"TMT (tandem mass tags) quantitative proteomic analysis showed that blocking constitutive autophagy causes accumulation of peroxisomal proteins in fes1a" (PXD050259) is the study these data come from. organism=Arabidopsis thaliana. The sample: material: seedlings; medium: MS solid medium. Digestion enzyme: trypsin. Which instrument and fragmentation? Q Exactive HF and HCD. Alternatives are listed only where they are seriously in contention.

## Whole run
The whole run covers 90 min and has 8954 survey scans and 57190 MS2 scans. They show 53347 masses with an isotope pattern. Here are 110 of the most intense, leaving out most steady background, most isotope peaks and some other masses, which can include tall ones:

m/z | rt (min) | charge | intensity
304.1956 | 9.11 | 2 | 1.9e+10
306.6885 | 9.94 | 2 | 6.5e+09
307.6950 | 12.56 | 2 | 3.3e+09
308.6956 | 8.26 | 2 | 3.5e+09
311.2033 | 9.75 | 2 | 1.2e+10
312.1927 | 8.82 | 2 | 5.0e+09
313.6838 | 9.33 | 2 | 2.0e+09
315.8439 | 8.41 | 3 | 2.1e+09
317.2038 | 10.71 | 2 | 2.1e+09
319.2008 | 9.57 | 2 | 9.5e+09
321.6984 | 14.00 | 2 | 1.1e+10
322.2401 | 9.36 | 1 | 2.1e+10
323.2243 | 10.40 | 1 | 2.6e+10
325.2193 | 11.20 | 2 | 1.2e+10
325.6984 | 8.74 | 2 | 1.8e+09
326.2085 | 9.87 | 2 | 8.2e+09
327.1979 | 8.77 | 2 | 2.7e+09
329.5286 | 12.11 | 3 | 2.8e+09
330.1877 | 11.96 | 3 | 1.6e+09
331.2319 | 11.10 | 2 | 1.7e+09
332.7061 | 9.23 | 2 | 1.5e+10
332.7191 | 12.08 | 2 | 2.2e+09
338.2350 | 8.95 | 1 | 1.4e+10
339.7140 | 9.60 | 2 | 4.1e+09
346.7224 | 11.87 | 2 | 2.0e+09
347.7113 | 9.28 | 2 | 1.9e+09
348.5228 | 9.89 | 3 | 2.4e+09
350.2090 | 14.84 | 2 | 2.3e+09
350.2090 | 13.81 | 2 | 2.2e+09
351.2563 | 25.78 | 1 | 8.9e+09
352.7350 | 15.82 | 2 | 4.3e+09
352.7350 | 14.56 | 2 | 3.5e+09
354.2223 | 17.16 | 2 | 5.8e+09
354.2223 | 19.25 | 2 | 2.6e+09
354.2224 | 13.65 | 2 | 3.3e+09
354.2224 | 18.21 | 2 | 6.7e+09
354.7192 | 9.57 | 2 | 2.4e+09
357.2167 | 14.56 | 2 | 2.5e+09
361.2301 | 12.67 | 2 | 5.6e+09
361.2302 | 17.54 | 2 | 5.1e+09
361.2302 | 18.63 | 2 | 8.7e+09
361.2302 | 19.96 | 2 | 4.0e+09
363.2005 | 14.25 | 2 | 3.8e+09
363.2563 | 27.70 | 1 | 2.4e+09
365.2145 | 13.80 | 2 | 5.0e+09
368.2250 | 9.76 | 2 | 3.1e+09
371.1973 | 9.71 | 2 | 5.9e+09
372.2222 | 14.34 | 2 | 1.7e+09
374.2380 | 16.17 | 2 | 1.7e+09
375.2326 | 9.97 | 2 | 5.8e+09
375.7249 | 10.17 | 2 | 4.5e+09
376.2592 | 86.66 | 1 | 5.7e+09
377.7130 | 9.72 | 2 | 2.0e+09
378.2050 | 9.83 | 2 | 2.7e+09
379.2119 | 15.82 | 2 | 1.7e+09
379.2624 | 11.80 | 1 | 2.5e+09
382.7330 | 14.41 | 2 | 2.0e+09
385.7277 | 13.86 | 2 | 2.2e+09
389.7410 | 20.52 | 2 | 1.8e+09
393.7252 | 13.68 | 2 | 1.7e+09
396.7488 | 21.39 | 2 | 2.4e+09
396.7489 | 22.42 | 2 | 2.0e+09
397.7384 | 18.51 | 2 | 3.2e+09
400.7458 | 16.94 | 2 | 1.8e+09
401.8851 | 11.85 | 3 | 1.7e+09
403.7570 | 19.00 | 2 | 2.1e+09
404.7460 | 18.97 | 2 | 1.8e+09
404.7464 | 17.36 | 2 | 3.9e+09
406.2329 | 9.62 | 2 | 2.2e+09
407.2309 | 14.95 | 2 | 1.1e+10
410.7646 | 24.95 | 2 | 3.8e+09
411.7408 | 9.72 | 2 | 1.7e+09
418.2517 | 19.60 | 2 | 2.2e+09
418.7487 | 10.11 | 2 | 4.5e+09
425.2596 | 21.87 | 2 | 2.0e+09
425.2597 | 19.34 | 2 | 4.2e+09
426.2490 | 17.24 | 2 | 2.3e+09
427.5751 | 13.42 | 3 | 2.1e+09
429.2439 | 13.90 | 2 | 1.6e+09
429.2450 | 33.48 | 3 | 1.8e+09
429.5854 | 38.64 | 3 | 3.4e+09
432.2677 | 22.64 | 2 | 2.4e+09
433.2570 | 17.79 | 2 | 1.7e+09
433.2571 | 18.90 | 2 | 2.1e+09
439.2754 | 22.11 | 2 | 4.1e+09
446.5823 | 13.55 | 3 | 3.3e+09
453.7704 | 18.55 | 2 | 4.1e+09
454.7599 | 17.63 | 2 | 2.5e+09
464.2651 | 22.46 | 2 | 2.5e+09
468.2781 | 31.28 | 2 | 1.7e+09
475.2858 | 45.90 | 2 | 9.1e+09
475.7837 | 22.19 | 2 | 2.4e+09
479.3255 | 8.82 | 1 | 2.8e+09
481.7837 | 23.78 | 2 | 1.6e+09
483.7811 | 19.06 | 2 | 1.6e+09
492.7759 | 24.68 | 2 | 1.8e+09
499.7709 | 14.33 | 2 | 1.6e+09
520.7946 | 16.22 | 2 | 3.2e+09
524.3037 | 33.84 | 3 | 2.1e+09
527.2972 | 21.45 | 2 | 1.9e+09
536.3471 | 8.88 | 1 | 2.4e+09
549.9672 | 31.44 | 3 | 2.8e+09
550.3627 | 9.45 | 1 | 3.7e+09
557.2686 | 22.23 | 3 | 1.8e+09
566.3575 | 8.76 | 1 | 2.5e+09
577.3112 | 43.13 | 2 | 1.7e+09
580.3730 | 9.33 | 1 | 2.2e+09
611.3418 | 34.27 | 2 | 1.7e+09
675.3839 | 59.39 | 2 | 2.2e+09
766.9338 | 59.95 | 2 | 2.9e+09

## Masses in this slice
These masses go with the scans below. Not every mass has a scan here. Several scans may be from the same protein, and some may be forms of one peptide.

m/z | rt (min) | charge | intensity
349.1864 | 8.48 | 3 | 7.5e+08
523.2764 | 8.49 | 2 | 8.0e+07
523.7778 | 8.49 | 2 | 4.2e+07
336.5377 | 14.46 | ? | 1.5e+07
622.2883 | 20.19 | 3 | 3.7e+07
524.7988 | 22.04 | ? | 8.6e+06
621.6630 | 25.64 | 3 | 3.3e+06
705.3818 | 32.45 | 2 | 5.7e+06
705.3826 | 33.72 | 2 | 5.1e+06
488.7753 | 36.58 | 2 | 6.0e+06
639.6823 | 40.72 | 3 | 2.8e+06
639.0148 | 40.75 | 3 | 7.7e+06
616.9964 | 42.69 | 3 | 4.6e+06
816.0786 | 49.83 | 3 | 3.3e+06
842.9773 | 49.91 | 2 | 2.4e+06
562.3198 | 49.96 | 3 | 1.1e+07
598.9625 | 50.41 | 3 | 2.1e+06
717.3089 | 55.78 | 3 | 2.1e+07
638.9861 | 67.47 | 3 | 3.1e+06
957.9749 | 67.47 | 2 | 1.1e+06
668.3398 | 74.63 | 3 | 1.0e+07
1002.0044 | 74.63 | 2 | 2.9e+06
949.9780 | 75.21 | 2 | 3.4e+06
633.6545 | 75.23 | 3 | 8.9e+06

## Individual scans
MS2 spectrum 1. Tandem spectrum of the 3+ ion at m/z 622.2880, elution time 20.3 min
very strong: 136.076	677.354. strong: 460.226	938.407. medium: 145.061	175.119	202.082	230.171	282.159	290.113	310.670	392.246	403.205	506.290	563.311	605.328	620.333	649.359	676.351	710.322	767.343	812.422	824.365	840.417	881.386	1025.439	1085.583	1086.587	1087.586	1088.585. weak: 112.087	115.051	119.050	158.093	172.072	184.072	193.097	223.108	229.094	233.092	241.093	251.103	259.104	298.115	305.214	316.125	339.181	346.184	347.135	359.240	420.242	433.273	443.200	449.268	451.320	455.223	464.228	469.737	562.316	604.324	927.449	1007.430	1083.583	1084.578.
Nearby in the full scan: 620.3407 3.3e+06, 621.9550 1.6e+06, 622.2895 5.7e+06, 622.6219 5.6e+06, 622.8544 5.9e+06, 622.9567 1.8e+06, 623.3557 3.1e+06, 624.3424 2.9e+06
Peptide: [TMTpro]-SGGGGGYSGGGGSYGGGGGR 99%
Protein: Glycine-rich RNA-binding protein 7 (RBG7, Q03250)
Marked peaks:
136.076: imm(Y)
677.354: b6
460.226: y6
938.407: y12
881.386: y11
1025.439: y13
620.333: b5
840.417: b7
824.365: y10
767.343: y9
812.422: a7
710.322: y8
403.205: y5
175.119: y1
563.311: b4
649.359: a6
506.290: b3
145.061: int(SG)
202.082: int(SGG)
392.246: b1
223.108: int(YS-CO)
443.200: y6-NH3
158.093: y1-NH3
233.092: int(YS-H2O)
184.072: int(SGG-H2O)
115.051: int(GG)
927.449: b8
305.214: tag ion
346.184: y4
172.072: int(GGG)
449.268: b2
251.103: int(YS)
259.104: int(SGGG)
1007.430: y13-H2O
229.094: int(GGGG)
112.087: imm(R-NH3)

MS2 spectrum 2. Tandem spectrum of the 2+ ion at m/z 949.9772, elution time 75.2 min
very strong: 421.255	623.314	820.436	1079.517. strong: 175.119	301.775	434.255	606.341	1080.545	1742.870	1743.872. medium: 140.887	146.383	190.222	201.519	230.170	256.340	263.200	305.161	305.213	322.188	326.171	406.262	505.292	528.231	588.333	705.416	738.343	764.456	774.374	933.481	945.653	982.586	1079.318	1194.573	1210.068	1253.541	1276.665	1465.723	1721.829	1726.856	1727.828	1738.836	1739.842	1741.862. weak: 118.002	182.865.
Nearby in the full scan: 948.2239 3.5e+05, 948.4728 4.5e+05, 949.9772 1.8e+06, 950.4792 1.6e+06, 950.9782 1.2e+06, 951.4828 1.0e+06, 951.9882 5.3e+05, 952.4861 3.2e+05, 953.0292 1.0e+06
Peptide: [TMTpro]-EATVDMPLDSDVFR 99%
Protein: Purple acid phosphatase 10 (PAP10, Q9SIV9)
Marked peaks:
1079.517: y9
623.314: y5
421.255: y3
820.436: b5
175.119: y1
434.255: b1
606.341: b3
505.292: b2
326.171: int(PLD)
528.231: int(PLDSD)
406.262: a1
322.188: y2
305.161: y2-NH3
305.213: tag ion
738.343: y6
705.416: b4
588.333: b3-H2O

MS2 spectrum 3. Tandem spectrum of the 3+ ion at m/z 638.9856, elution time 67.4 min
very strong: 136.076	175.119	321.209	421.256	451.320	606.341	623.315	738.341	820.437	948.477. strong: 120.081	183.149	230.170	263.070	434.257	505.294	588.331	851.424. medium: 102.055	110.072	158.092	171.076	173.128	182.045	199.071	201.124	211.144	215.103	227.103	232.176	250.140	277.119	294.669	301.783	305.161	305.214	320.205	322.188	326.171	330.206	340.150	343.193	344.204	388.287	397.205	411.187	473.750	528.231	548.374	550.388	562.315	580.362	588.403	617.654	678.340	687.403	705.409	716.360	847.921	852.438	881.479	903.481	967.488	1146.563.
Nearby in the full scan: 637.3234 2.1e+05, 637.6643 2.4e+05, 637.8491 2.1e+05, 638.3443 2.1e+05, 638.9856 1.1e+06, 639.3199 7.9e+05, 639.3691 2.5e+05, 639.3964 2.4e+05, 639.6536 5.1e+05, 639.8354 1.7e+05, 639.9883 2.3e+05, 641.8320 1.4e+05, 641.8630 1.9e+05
Against scan 2, the neutral mass is about 16.00 Da heavier. Shared peaks include that scan's b3, b4, b5, y1, y2, y3, y5 and y6.
Peptide: [TMTpro]-EATVDM[Oxidation]PLDSDVFR 99%
Protein: Purple acid phosphatase 10 (PAP10, Q9SIV9)
Marked peaks:
948.477: y8
606.341: b3
738.341: y6
820.437: b5
421.256: y3
175.119: y1
623.315: y5
505.294: b2
588.331: b3-H2O
183.149: int(PL-CO)
120.081: imm(F)
851.424: y7
434.257: b1
263.070: int(DM[Oxidation])
102.055: imm(E)
705.409: b4
617.654: precursor-CH4SO+++
215.103: int(VD)
305.214: tag ion
305.161: y2-NH3
326.171: int(PLD)
322.188: y2
211.144: int(PL)
687.403: b4-H2O
173.128: int(TV-CO)
158.092: y1-NH3
201.124: int(TV)
528.231: int(PLDSD)

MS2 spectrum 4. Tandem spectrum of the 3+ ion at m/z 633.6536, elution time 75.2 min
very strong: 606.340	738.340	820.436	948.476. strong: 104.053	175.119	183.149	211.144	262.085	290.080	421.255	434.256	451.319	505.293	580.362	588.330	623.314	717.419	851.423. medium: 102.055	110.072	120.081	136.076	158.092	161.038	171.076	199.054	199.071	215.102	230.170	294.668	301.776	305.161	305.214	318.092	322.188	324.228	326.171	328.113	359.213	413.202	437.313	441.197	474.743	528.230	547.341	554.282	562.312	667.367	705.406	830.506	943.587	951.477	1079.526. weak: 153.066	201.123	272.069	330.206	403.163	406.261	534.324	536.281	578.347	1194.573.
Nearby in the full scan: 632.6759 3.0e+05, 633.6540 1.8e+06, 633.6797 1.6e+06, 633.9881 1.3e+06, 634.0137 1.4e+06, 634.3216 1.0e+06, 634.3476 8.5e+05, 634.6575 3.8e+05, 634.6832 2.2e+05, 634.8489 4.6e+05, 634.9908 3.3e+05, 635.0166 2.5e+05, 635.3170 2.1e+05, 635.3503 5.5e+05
The same neutral mass as scan 2, in a different charge state and at about the same time. Recurring here: that scan's b4, b5, y1, y2, y3, y5, y6 and y9.
Peptide: [TMTpro]-EATVDMPLDSDVFR 99%
Protein: Purple acid phosphatase 10 (PAP10, Q9SIV9)
Marked peaks:
820.436: b5
948.476: y8
606.340: b3
738.340: y6
623.314: y5
104.053: imm(M)
183.149: int(PL-CO)
851.423: y7
421.255: y3
175.119: y1
505.293: b2
588.330: b3-H2O
434.256: b1
211.144: int(PL)
326.171: int(PLD)
120.081: imm(F)
305.214: tag ion
215.102: int(VD)
528.230: int(PLDSD)
951.477: b6
305.161: y2-NH3
705.406: b4
474.743: y8++
322.188: y2
102.055: imm(E)
1079.526: y9
318.092: int(DSD)
158.092: y1-NH3
413.202: int(PLDS)
578.347: a3
201.123: int(TV)
406.261: a1
536.281: y4

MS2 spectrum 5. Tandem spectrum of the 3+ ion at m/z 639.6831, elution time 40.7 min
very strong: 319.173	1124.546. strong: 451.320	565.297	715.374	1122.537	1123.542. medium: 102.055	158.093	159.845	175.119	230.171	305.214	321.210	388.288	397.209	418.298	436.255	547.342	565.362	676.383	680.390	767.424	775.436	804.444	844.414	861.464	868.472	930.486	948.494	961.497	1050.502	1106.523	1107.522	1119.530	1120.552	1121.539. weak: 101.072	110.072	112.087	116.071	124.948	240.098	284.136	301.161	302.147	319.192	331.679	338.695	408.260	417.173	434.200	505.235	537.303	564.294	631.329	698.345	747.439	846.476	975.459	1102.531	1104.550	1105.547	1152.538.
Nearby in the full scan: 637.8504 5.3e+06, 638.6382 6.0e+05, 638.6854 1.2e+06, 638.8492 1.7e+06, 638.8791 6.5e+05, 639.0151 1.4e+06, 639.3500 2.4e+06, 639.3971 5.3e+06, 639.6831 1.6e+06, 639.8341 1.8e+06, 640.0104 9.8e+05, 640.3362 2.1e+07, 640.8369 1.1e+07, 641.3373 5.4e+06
Peptide: [TMTpro]-LEEQGSVTSDNK[TMTpro] at M+2 99%
Protein: hypothetical protein (AT9943_LOCUS7265, A0A5S9WZS5)
Marked peaks:
451.320: y1
547.342: b2
418.298: b1
676.383: b3
305.214: tag ion
565.362: y2
930.486: b6-H2O
767.424: y4
868.472: y5
948.494: b6
861.464: b5
680.390: y3
102.055: imm(E)
804.444: b4
101.072: imm(Q)

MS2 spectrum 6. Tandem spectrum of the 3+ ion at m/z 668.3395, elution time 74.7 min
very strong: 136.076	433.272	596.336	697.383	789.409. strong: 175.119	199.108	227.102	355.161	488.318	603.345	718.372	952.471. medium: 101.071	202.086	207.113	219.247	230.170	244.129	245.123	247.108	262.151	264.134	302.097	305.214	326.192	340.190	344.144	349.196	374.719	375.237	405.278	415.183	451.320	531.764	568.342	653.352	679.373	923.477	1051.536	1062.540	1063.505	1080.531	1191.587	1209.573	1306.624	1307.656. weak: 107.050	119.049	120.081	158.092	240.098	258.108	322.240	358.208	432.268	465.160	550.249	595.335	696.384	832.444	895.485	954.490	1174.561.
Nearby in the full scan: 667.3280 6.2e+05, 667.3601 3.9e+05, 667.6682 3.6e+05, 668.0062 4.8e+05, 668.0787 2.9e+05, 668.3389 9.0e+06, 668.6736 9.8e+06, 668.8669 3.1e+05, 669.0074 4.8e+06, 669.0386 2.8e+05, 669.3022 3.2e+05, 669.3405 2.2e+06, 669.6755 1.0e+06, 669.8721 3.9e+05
Peptide: [TMTpro]-QYTPEQYADDLISR 99%
Protein: GDSL esterase/lipase At1g29660 (At1g29660, Q9C7N5)
Marked peaks:
433.272: b1
136.076: imm(Y)
697.383: b3
596.336: b2
789.409: y7
488.318: y4
952.471: y8
227.102: int(PE)
603.345: y5
355.161: int(PEQ)
718.372: y6
199.108: int(TP)
175.119: y1
1306.624: y11
1063.505: y9-NH3
679.373: b3-H2O
568.342: a2
1080.531: y9
101.071: imm(Q)
923.477: b5
262.151: y2
405.278: a1
302.097: int(ADD)
375.237: y3
1209.573: y10
305.214: tag ion
1051.536: b6
531.764: y9-H2O++
245.123: y2-NH3
415.183: int(ADDL)
344.144: int(DDL)
895.485: a5
158.092: y1-NH3
240.098: int(EQ-H2O)
465.160: int(YADD)
258.108: int(EQ)
358.208: y3-NH3

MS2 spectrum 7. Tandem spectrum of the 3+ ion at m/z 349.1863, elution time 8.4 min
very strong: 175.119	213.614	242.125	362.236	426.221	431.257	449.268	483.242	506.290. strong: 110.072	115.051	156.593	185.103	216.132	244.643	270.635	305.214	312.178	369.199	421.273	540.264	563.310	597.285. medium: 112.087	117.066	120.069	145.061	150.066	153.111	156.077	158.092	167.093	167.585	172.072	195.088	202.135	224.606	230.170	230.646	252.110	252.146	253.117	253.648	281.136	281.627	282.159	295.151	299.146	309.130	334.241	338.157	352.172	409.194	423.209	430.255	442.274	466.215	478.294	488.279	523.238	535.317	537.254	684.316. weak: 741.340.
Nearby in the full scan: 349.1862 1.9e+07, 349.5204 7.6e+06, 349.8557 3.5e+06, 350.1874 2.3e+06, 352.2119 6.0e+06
Peptide: [TMTpro]-GSGGGGGHR 99%
Protein: Glycine-rich RNA-binding protein 7 (RBG7, Q03250)
Marked peaks:
431.257: b2-H2O
175.119: y1
213.614: y4++
242.125: y5++
362.236: b1
426.221: y4
483.242: y5
506.290: b3
449.268: b2
156.593: y2++
110.072: imm(H)
185.103: y3++
369.199: y3
115.051: int(GG)
540.264: y6
312.178: y2
270.635: y6++
421.273: a2
563.310: b4
597.285: y7
305.214: tag ion
112.087: imm(R-NH3)
158.092: y1-NH3
488.279: b3-H2O
195.088: int(GH)
478.294: a3
409.194: y4-NH3
334.241: a1
252.110: int(GGH)
295.151: y2-NH3
309.130: int(GGGH)
466.215: y5-NH3
145.061: int(SG)
172.072: int(GGG)
535.317: a4
684.316: y8
167.093: int(GH-CO)
299.146: y7++
523.238: y6-NH3
117.066: int(SG-CO)
352.172: y3-NH3

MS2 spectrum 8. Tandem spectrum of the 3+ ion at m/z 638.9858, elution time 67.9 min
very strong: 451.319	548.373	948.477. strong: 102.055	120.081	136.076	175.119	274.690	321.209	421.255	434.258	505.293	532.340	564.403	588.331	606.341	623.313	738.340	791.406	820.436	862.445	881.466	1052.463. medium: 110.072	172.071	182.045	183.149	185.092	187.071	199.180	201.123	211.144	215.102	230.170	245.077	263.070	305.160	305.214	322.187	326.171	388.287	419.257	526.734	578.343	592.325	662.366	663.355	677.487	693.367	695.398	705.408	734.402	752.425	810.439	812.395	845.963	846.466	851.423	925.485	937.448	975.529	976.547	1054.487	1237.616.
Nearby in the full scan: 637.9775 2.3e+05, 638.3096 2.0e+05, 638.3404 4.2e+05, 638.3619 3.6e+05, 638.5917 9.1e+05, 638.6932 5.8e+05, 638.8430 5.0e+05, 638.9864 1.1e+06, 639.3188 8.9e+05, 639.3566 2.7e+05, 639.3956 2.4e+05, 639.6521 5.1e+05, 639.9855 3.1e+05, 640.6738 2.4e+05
The same precursor as scan 3. The peaks in common include that scan's b5, y1, y2, y3, y5, y6, y7 and y8.
Peptide: [TMTpro]-EATVDM[Oxidation]PLDSDVFR 99%
Protein: Purple acid phosphatase 10 (PAP10, Q9SIV9)
Marked peaks:
948.477: y8
606.341: b3
820.436: b5
738.340: y6
120.081: imm(F)
623.313: y5
505.293: b2
175.119: y1
421.255: y3
434.258: b1
588.331: b3-H2O
102.055: imm(E)
851.423: y7
305.214: tag ion
322.187: y2
305.160: y2-NH3
705.408: b4
578.343: a3
326.171: int(PLD)

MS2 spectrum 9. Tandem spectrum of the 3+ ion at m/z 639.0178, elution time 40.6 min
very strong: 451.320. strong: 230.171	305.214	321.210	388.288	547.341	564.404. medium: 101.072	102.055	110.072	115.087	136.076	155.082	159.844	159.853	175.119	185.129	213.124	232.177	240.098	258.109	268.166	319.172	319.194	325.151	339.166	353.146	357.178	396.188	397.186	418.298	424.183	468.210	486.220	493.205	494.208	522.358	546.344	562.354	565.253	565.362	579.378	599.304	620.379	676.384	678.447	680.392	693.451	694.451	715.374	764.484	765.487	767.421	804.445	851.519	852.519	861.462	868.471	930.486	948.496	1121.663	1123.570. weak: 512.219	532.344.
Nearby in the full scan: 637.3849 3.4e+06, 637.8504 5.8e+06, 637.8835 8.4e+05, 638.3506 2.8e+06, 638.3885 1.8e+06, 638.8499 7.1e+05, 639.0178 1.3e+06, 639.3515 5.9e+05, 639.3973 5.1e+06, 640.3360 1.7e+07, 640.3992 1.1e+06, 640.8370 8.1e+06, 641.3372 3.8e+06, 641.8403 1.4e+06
Peptide: [TMTpro]-LEEQGSVTSDNK[TMTpro] 90%
Protein: hypothetical protein (AT9943_LOCUS7265, A0A5S9WZS5)
Marked peaks:
451.320: y1
547.341: b2
305.214: tag ion
676.384: b3
418.298: b1
565.362: y2
930.486: b6-H2O
767.421: y4
102.055: imm(E)
680.392: y3
868.471: y5
804.445: b4
948.496: b6
861.462: b5
101.072: imm(Q)

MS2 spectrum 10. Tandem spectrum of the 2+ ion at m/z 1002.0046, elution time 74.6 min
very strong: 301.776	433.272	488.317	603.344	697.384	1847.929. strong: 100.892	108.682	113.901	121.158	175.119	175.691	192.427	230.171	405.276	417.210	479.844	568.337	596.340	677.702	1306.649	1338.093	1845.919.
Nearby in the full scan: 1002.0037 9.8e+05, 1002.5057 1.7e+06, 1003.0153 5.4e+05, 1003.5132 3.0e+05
The same neutral mass as scan 6, at another charge and at about the same time. Recurring here: that scan's b1, b2, b3, y1, y4, y5 and y11.
Peptide: [TMTpro]-QYTPEQYADDLISR 90%
Protein: GDSL esterase/lipase At1g29660 (At1g29660, Q9C7N5)
Marked peaks:
603.344: y5
488.317: y4
697.384: b3
433.272: b1
1306.649: y11
405.276: a1
568.337: a2
596.340: b2
175.119: y1

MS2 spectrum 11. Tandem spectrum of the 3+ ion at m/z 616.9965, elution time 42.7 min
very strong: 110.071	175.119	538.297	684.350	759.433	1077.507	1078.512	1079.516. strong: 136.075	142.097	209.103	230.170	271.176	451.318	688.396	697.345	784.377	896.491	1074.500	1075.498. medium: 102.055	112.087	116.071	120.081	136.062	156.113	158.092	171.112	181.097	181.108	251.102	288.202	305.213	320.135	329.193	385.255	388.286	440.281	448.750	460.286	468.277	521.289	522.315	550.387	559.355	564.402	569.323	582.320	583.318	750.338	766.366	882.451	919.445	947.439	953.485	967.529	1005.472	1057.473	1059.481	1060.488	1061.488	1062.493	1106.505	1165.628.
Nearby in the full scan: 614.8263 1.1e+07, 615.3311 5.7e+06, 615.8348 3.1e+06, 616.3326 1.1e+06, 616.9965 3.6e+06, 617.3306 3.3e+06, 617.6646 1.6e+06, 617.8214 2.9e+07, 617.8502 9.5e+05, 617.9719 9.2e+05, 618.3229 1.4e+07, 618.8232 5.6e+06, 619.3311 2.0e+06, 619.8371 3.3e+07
Peptide: [TMTpro]-YTDPTAHAEVTAIR 99%
Protein: Guanosine deaminase (GSDA, Q94BU8)
Marked peaks:
175.119: y1
110.071: imm(H)
684.350: b3
759.433: y7
136.075: imm(Y)
688.396: y6
896.491: y8
271.176: y2-NH3
209.103: int(AH)
468.277: b1
305.213: tag ion
559.355: y5
158.092: y1-NH3
448.750: y8++
967.529: y9
181.108: int(AH-CO)
1165.628: y11
953.485: b6
102.055: imm(E)
112.087: imm(R-NH3)
288.202: y2
569.323: b2
460.286: y4
882.451: b5
440.281: a1
583.318: y11++
Further peaks fit a co-eluting peptide: [TMTpro]-YNDSYLR/2 at m/z 617.82, with y4 538.297, b2 582.320, b3 697.345, b4 784.377, b5 947.439

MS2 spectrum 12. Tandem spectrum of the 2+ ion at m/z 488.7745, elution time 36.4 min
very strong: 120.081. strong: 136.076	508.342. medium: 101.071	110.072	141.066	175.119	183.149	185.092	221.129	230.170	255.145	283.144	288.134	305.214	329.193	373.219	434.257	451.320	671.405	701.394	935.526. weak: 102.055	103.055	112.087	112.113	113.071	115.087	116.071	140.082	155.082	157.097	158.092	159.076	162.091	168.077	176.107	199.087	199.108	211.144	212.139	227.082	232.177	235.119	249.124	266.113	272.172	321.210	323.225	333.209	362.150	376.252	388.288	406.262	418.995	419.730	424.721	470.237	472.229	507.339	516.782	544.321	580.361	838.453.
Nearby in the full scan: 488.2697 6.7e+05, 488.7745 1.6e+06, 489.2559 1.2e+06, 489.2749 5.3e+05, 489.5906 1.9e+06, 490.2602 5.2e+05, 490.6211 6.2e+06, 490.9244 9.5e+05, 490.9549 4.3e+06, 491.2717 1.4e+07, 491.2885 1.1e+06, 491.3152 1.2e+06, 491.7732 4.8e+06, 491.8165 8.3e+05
Peptide: unidentified

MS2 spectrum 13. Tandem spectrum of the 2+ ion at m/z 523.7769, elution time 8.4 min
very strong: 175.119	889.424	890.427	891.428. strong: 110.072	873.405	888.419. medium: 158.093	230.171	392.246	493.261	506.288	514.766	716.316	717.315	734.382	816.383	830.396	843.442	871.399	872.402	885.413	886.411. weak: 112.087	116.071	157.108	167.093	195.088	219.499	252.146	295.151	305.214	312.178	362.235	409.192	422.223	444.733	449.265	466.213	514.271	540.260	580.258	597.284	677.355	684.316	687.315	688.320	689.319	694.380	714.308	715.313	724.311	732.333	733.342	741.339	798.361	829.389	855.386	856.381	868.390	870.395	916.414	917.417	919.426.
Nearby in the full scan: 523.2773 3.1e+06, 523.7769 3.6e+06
Peptide: [TMTpro]-GSGGGGGHR at M+1 99%
Protein: Glycine-rich RNA-binding protein 7 (RBG7, Q03250)
Marked peaks:
175.119: y1
110.072: imm(H)
734.382: b7
514.766: precursor-NH3++
158.093: y1-NH3
506.288: b3
112.087: imm(R-NH3)
295.151: y2-NH3
312.178: y2
305.214: tag ion
684.316: y8
597.284: y7
580.258: y7-NH3
677.355: b6
514.271: precursor-H2O++
362.235: b1
409.192: y4-NH3
540.260: y6
466.213: y5-NH3
157.108: y1-H2O
449.265: b2

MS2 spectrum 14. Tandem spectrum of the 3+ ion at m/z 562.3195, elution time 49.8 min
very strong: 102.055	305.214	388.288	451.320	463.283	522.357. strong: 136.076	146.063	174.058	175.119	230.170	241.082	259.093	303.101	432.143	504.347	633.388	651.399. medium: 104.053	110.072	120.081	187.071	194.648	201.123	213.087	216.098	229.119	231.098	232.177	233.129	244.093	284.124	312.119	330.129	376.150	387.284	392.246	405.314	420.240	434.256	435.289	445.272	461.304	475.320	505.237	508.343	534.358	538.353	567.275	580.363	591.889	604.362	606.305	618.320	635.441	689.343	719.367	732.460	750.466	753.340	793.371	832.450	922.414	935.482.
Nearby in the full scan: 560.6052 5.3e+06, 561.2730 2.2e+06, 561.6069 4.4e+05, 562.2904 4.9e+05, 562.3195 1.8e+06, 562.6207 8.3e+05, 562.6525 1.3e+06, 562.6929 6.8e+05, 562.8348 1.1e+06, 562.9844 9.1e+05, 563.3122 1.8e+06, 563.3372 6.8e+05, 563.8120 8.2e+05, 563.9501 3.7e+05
Peptide: [Acetyl]-MEEAK[TMTpro]VEAK[TMTpro] 99%
Protein: Guanosine deaminase (GSDA, Q94BU8)
Marked peaks:
522.357: y2
451.320: y1
102.055: imm(E)
305.214: tag ion
174.058: b1
303.101: b2
651.399: y3
146.063: a1
432.143: b3
633.388: y3-H2O
504.347: y2-H2O
750.466: y4
104.053: imm(M)
312.119: int(EEA-H2O)
935.482: b5
591.889: y5++
732.460: y4-H2O
330.129: int(EEA)

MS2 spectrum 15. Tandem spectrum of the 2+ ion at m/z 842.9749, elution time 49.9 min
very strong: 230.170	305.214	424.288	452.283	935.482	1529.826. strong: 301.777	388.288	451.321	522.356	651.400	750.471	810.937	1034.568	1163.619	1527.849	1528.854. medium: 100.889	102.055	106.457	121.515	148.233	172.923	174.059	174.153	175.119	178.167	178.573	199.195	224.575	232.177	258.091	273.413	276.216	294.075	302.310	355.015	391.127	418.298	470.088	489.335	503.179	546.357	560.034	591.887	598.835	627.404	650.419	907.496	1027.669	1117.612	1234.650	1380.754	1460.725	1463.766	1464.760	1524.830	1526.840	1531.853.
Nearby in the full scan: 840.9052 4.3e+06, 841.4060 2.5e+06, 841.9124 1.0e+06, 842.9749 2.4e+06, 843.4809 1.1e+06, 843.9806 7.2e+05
The same neutral mass as scan 14, at another charge and at about the same time. The peaks in common include scan 14's b1, b5, y1, y2, y3, y4 and y5++.
Peptide: [Acetyl]-MEEAK[TMTpro]VEAK[TMTpro] 99%
Protein: Guanosine deaminase (GSDA, Q94BU8)
Marked peaks:
305.214: tag ion
935.482: b5
451.321: y1
750.471: y4
1034.568: b6
522.356: y2
651.400: y3
1234.650: b8
503.179: b4
174.059: b1
627.404: y6++
591.887: y5++
102.055: imm(E)

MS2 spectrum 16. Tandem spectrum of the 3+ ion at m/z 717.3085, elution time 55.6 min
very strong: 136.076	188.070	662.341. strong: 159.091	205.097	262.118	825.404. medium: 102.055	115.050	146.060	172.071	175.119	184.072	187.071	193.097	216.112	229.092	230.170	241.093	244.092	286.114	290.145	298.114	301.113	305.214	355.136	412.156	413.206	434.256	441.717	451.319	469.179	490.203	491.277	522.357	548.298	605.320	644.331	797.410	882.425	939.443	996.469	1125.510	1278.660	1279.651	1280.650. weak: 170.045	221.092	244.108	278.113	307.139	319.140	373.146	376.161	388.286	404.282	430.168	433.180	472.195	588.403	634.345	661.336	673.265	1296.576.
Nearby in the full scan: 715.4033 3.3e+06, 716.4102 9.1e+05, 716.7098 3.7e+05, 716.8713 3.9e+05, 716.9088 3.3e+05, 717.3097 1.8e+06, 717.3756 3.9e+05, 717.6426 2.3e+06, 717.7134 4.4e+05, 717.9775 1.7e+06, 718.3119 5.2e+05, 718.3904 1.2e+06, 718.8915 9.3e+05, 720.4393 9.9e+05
Peptide: [TMTpro]-EGGGGYGGGEGGGYGGSGGGGGW 99%
Protein: Glycine-rich RNA-binding protein 7 (RBG7, Q03250)
Marked peaks:
136.076: imm(Y)
662.341: b5
205.097: y1
262.118: y2
825.404: b6
159.091: imm(W)
882.425: b7
797.410: a6
187.071: int(GE)
434.256: b1
605.320: b4
939.443: b8
102.055: imm(E)
115.050: int(GG)
996.469: b9
244.092: int(GGE)
305.214: tag ion
172.071: int(GGG)
548.298: b3
193.097: int(GY-CO)
301.113: int(GGGE)
229.092: int(GGGG)
1125.510: b10
490.203: y6
491.277: b2
644.331: b5-H2O
319.140: y3
1296.576: b13
278.113: int(GGY)
376.161: y4
244.108: y2-H2O
221.092: int(GY)
673.265: y9-H2O
634.345: a5
433.180: y5

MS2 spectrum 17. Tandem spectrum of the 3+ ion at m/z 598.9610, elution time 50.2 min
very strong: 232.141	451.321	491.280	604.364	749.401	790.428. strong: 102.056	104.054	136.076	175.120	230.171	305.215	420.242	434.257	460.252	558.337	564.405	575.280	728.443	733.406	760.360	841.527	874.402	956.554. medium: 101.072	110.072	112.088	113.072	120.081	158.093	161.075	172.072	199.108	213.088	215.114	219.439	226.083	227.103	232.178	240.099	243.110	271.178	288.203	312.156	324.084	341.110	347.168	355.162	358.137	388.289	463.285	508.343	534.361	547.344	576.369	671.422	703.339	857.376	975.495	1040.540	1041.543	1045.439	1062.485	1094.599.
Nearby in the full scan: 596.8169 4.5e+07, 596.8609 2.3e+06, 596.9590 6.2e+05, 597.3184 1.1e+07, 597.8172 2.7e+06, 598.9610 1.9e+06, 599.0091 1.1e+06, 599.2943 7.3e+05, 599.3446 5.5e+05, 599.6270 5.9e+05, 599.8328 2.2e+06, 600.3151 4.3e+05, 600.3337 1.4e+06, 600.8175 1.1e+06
Peptide: [TMTpro]-DAIEGMNGQDLDGR 99%
Protein: Glycine-rich RNA-binding protein 7 (RBG7, Q03250)
Marked peaks:
491.280: b2
232.141: y2
604.364: b3
790.428: b5
102.056: imm(E)
420.242: b1
175.120: y1
104.054: imm(M)
760.360: y7
575.280: y5
305.215: tag ion
460.252: y4
733.406: b4
874.402: y8
158.093: y1-NH3
857.376: y8-NH3
347.168: y3
101.072: imm(Q)
576.369: a3
463.285: a2
112.088: imm(R-NH3)
1045.439: y10-NH3
172.072: int(NG)
703.339: y6
215.114: y2-NH3

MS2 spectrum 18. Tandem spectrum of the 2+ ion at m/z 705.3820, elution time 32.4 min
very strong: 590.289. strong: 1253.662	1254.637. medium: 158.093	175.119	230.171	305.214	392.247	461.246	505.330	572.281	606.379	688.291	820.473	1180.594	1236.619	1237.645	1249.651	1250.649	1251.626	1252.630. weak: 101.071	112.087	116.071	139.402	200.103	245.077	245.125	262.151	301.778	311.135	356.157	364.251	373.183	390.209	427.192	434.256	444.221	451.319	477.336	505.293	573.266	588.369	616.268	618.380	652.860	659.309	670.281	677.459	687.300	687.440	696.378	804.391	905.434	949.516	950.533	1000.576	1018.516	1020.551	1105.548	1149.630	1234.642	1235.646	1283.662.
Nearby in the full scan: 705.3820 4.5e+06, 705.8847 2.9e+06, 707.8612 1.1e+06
Peptide: [TMTpro]-SITVN[Deamidated]EAQSR 99%
Protein: Glycine-rich RNA-binding protein 7 (RBG7, Q03250)
Marked peaks:
590.289: y5
461.246: y4
175.119: y1
820.473: b5
392.247: b1
606.379: b3
505.330: b2
305.214: tag ion
572.281: y5-H2O
158.093: y1-NH3
688.291: y6-NH3
245.125: y2-NH3
949.516: b6
1018.516: y9
687.300: y6-H2O
905.434: y8
1235.646: b9
687.440: b4-H2O
262.151: y2
1020.551: b7
112.087: imm(R-NH3)
696.378: precursor-H2O++
101.071: imm(Q)
245.077: int(N[Deamidated]E)
804.391: y7
588.369: b3-H2O
200.103: int(AQ)
373.183: y3-NH3
477.336: a2
364.251: a1
390.209: y3
573.266: y5-NH3
444.221: y4-NH3

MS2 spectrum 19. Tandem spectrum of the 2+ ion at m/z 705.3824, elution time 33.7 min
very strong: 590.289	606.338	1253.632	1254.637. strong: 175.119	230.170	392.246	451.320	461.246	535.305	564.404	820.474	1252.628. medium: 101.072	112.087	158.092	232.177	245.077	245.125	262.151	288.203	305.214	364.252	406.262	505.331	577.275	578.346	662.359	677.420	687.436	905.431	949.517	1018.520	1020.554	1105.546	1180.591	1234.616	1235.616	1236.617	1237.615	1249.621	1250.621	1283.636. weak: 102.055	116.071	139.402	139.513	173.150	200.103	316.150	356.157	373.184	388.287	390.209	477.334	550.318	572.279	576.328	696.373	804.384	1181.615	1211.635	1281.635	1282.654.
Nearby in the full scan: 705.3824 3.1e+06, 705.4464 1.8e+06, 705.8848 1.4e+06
The same precursor as scan 18. The peaks in common include that scan's y1, y2, y3, y4, y5, y7, y8 and y9.
Peptide: [TMTpro]-SITVN[Deamidated]EAQSR 99%
Protein: Glycine-rich RNA-binding protein 7 (RBG7, Q03250)
Marked peaks:
590.289: y5
461.246: y4
175.119: y1
392.246: b1
820.474: b5
305.214: tag ion
949.517: b6
505.331: b2
158.092: y1-NH3
905.431: y8
1018.520: y9
101.072: imm(Q)
245.125: y2-NH3
1020.554: b7
262.151: y2
112.087: imm(R-NH3)
687.436: b4-H2O
364.252: a1
572.279: y5-H2O
804.384: y7
373.184: y3-NH3
102.055: imm(E)
696.373: precursor-H2O++
390.209: y3
477.334: a2
316.150: int(TVN[Deamidated])

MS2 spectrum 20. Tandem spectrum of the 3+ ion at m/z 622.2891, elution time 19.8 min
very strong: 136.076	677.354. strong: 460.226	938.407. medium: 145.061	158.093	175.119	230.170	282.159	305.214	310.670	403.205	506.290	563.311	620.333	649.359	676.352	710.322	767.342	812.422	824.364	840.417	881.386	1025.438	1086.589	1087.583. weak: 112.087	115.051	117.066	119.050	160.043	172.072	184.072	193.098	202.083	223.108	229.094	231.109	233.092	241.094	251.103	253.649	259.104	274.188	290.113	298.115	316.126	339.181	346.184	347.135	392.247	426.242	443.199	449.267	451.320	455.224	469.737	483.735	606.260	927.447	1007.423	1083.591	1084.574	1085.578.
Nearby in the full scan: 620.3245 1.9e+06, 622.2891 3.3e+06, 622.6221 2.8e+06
The same precursor as scan 1. Recurring here: that scan's y5, y6, y8, y9, y10, y11, y12 and y13.
Peptide: [TMTpro]-SGGGGGYSGGGGSYGGGGGR 99%
Protein: Glycine-rich RNA-binding protein 7 (RBG7, Q03250)
Marked peaks:
136.076: imm(Y)
677.354: b6
460.226: y6
938.407: y12
1025.438: y13
620.333: b5
881.386: y11
824.364: y10
767.342: y9
840.417: b7
812.422: a7
710.322: y8
403.205: y5
175.119: y1
563.311: b4
649.359: a6
506.290: b3
145.061: int(SG)
305.214: tag ion
158.093: y1-NH3
392.247: b1
443.199: y6-NH3
449.267: b2
202.083: int(SGG)
223.108: int(YS-CO)
184.072: int(SGG-H2O)
172.072: int(GGG)
115.051: int(GG)
346.184: y4
233.092: int(YS-H2O)
927.447: b8
259.104: int(SGGG)
251.103: int(YS)
1007.423: y13-H2O
229.094: int(GGGG)
112.087: imm(R-NH3)
606.260: y7-NH3
117.066: int(SG-CO)

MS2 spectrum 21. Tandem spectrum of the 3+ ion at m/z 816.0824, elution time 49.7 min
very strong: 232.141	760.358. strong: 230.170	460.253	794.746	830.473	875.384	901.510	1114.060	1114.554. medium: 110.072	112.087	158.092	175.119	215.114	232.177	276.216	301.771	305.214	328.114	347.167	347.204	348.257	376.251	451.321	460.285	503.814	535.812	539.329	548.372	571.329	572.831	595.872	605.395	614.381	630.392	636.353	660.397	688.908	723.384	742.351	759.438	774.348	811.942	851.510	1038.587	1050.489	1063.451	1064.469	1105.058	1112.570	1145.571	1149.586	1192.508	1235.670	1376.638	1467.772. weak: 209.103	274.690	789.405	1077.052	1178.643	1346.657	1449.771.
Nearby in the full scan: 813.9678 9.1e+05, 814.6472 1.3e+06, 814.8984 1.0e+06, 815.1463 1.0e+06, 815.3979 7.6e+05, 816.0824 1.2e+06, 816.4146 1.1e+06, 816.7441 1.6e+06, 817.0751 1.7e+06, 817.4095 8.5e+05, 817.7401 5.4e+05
Relative to scan 17, the neutral mass is about 651.36 Da heavier. Recurring here: scan 17's y1, y2, y3, y4 and y7.
Peptide: [TMTpro]-AM[Oxidation]K[TMTpro]DAIEGMN[Deamidated]GQDLDGR 99%
Protein: Glycine-rich RNA-binding protein 7 (RBG7, Q03250)
Marked peaks:
760.358: y7
232.141: y2
794.746: precursor-CH4SO+++
460.253: y4
875.384: y8
1063.451: y10
175.119: y1
305.214: tag ion
376.251: b1
348.257: a1
742.351: y7-H2O
571.329: b5++
158.092: y1-NH3
535.812: b4++
347.167: y3
112.087: imm(R-NH3)
215.114: y2-NH3

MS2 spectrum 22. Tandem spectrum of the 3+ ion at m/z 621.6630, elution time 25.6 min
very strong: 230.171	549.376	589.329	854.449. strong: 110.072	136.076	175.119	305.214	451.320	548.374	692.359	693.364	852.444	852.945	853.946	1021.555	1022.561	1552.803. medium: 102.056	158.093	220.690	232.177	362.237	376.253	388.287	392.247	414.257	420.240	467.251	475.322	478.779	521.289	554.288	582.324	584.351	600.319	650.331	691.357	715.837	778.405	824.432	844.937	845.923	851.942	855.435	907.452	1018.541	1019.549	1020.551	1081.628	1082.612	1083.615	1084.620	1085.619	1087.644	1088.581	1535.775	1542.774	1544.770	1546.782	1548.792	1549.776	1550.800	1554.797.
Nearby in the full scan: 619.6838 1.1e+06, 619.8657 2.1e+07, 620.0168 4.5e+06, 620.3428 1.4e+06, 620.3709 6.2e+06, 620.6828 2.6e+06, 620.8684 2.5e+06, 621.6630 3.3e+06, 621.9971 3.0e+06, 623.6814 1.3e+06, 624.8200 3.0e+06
Peptide: [TMTpro]-SEEQEEGYRK[TMTpro] 90%
Marked peaks:
305.214: tag ion
451.320: y1
136.076: imm(Y)
650.331: b3
414.257: y4++
478.779: y5++
392.247: b1
521.289: b2
102.056: imm(E)

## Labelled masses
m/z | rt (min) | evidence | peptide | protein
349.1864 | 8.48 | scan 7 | [TMTpro]-GSGGGGGHR | RBG7
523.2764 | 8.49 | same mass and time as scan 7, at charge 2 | [TMTpro]-GSGGGGGHR | RBG7
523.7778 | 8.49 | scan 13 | [TMTpro]-GSGGGGGHR at M+1 | RBG7
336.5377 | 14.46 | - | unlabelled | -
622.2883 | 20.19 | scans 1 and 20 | [TMTpro]-SGGGGGYSGGGGSYGGGGGR | RBG7
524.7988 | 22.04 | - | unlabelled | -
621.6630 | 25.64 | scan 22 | [TMTpro]-SEEQEEGYRK[TMTpro] | -
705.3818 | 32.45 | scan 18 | [TMTpro]-SITVN[Deamidated]EAQSR | RBG7
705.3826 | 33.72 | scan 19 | [TMTpro]-SITVN[Deamidated]EAQSR | RBG7
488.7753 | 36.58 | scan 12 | unlabelled | -
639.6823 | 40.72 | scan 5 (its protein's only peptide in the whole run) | [TMTpro]-LEEQGSVTSDNK[TMTpro] at M+2 | hypothetical protein (A0A5S9WZS5) (rests on one peptide)
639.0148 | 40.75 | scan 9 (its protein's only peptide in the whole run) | [TMTpro]-LEEQGSVTSDNK[TMTpro] | hypothetical protein (A0A5S9WZS5) (rests on one peptide)
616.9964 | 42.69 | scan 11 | [TMTpro]-YTDPTAHAEVTAIR | GSDA
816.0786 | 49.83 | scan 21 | [TMTpro]-AM[Oxidation]K[TMTpro]DAIEGMN[Deamidated]GQDLDGR | RBG7
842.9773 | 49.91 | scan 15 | [Acetyl]-MEEAK[TMTpro]VEAK[TMTpro] | GSDA
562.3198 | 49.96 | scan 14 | [Acetyl]-MEEAK[TMTpro]VEAK[TMTpro] | GSDA
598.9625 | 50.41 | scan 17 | [TMTpro]-DAIEGMNGQDLDGR | RBG7
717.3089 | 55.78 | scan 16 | [TMTpro]-EGGGGYGGGEGGGYGGSGGGGGW | RBG7
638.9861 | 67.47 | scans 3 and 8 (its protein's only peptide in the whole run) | [TMTpro]-EATVDM[Oxidation]PLDSDVFR | PAP10 (rests on one peptide)
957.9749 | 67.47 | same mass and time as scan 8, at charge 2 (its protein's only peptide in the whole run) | [TMTpro]-EATVDM[Oxidation]PLDSDVFR | PAP10 (rests on one peptide)
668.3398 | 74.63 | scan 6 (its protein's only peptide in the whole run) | [TMTpro]-QYTPEQYADDLISR | At1g29660 (rests on one peptide)
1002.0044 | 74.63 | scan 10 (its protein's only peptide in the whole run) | [TMTpro]-QYTPEQYADDLISR | At1g29660 (rests on one peptide)
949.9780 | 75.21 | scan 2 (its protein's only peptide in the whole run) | [TMTpro]-EATVDMPLDSDVFR | PAP10 (rests on one peptide)
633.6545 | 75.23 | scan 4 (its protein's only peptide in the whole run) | [TMTpro]-EATVDMPLDSDVFR | PAP10 (rests on one peptide)

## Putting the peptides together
- Scans 1, 7, 13, 16, 17, 18, 19, 20 and 21: 6 peptides of Glycine-rich RNA-binding protein 7 (RBG7, Q03250). These scans cover residues 61-96, 105-124 and 154-176 of its 176 residues.
- Scans 11, 14 and 15: 2 peptides of Guanosine deaminase (GSDA, Q94BU8). These scans cover residues 1-9 and 74-87 of its 185 residues.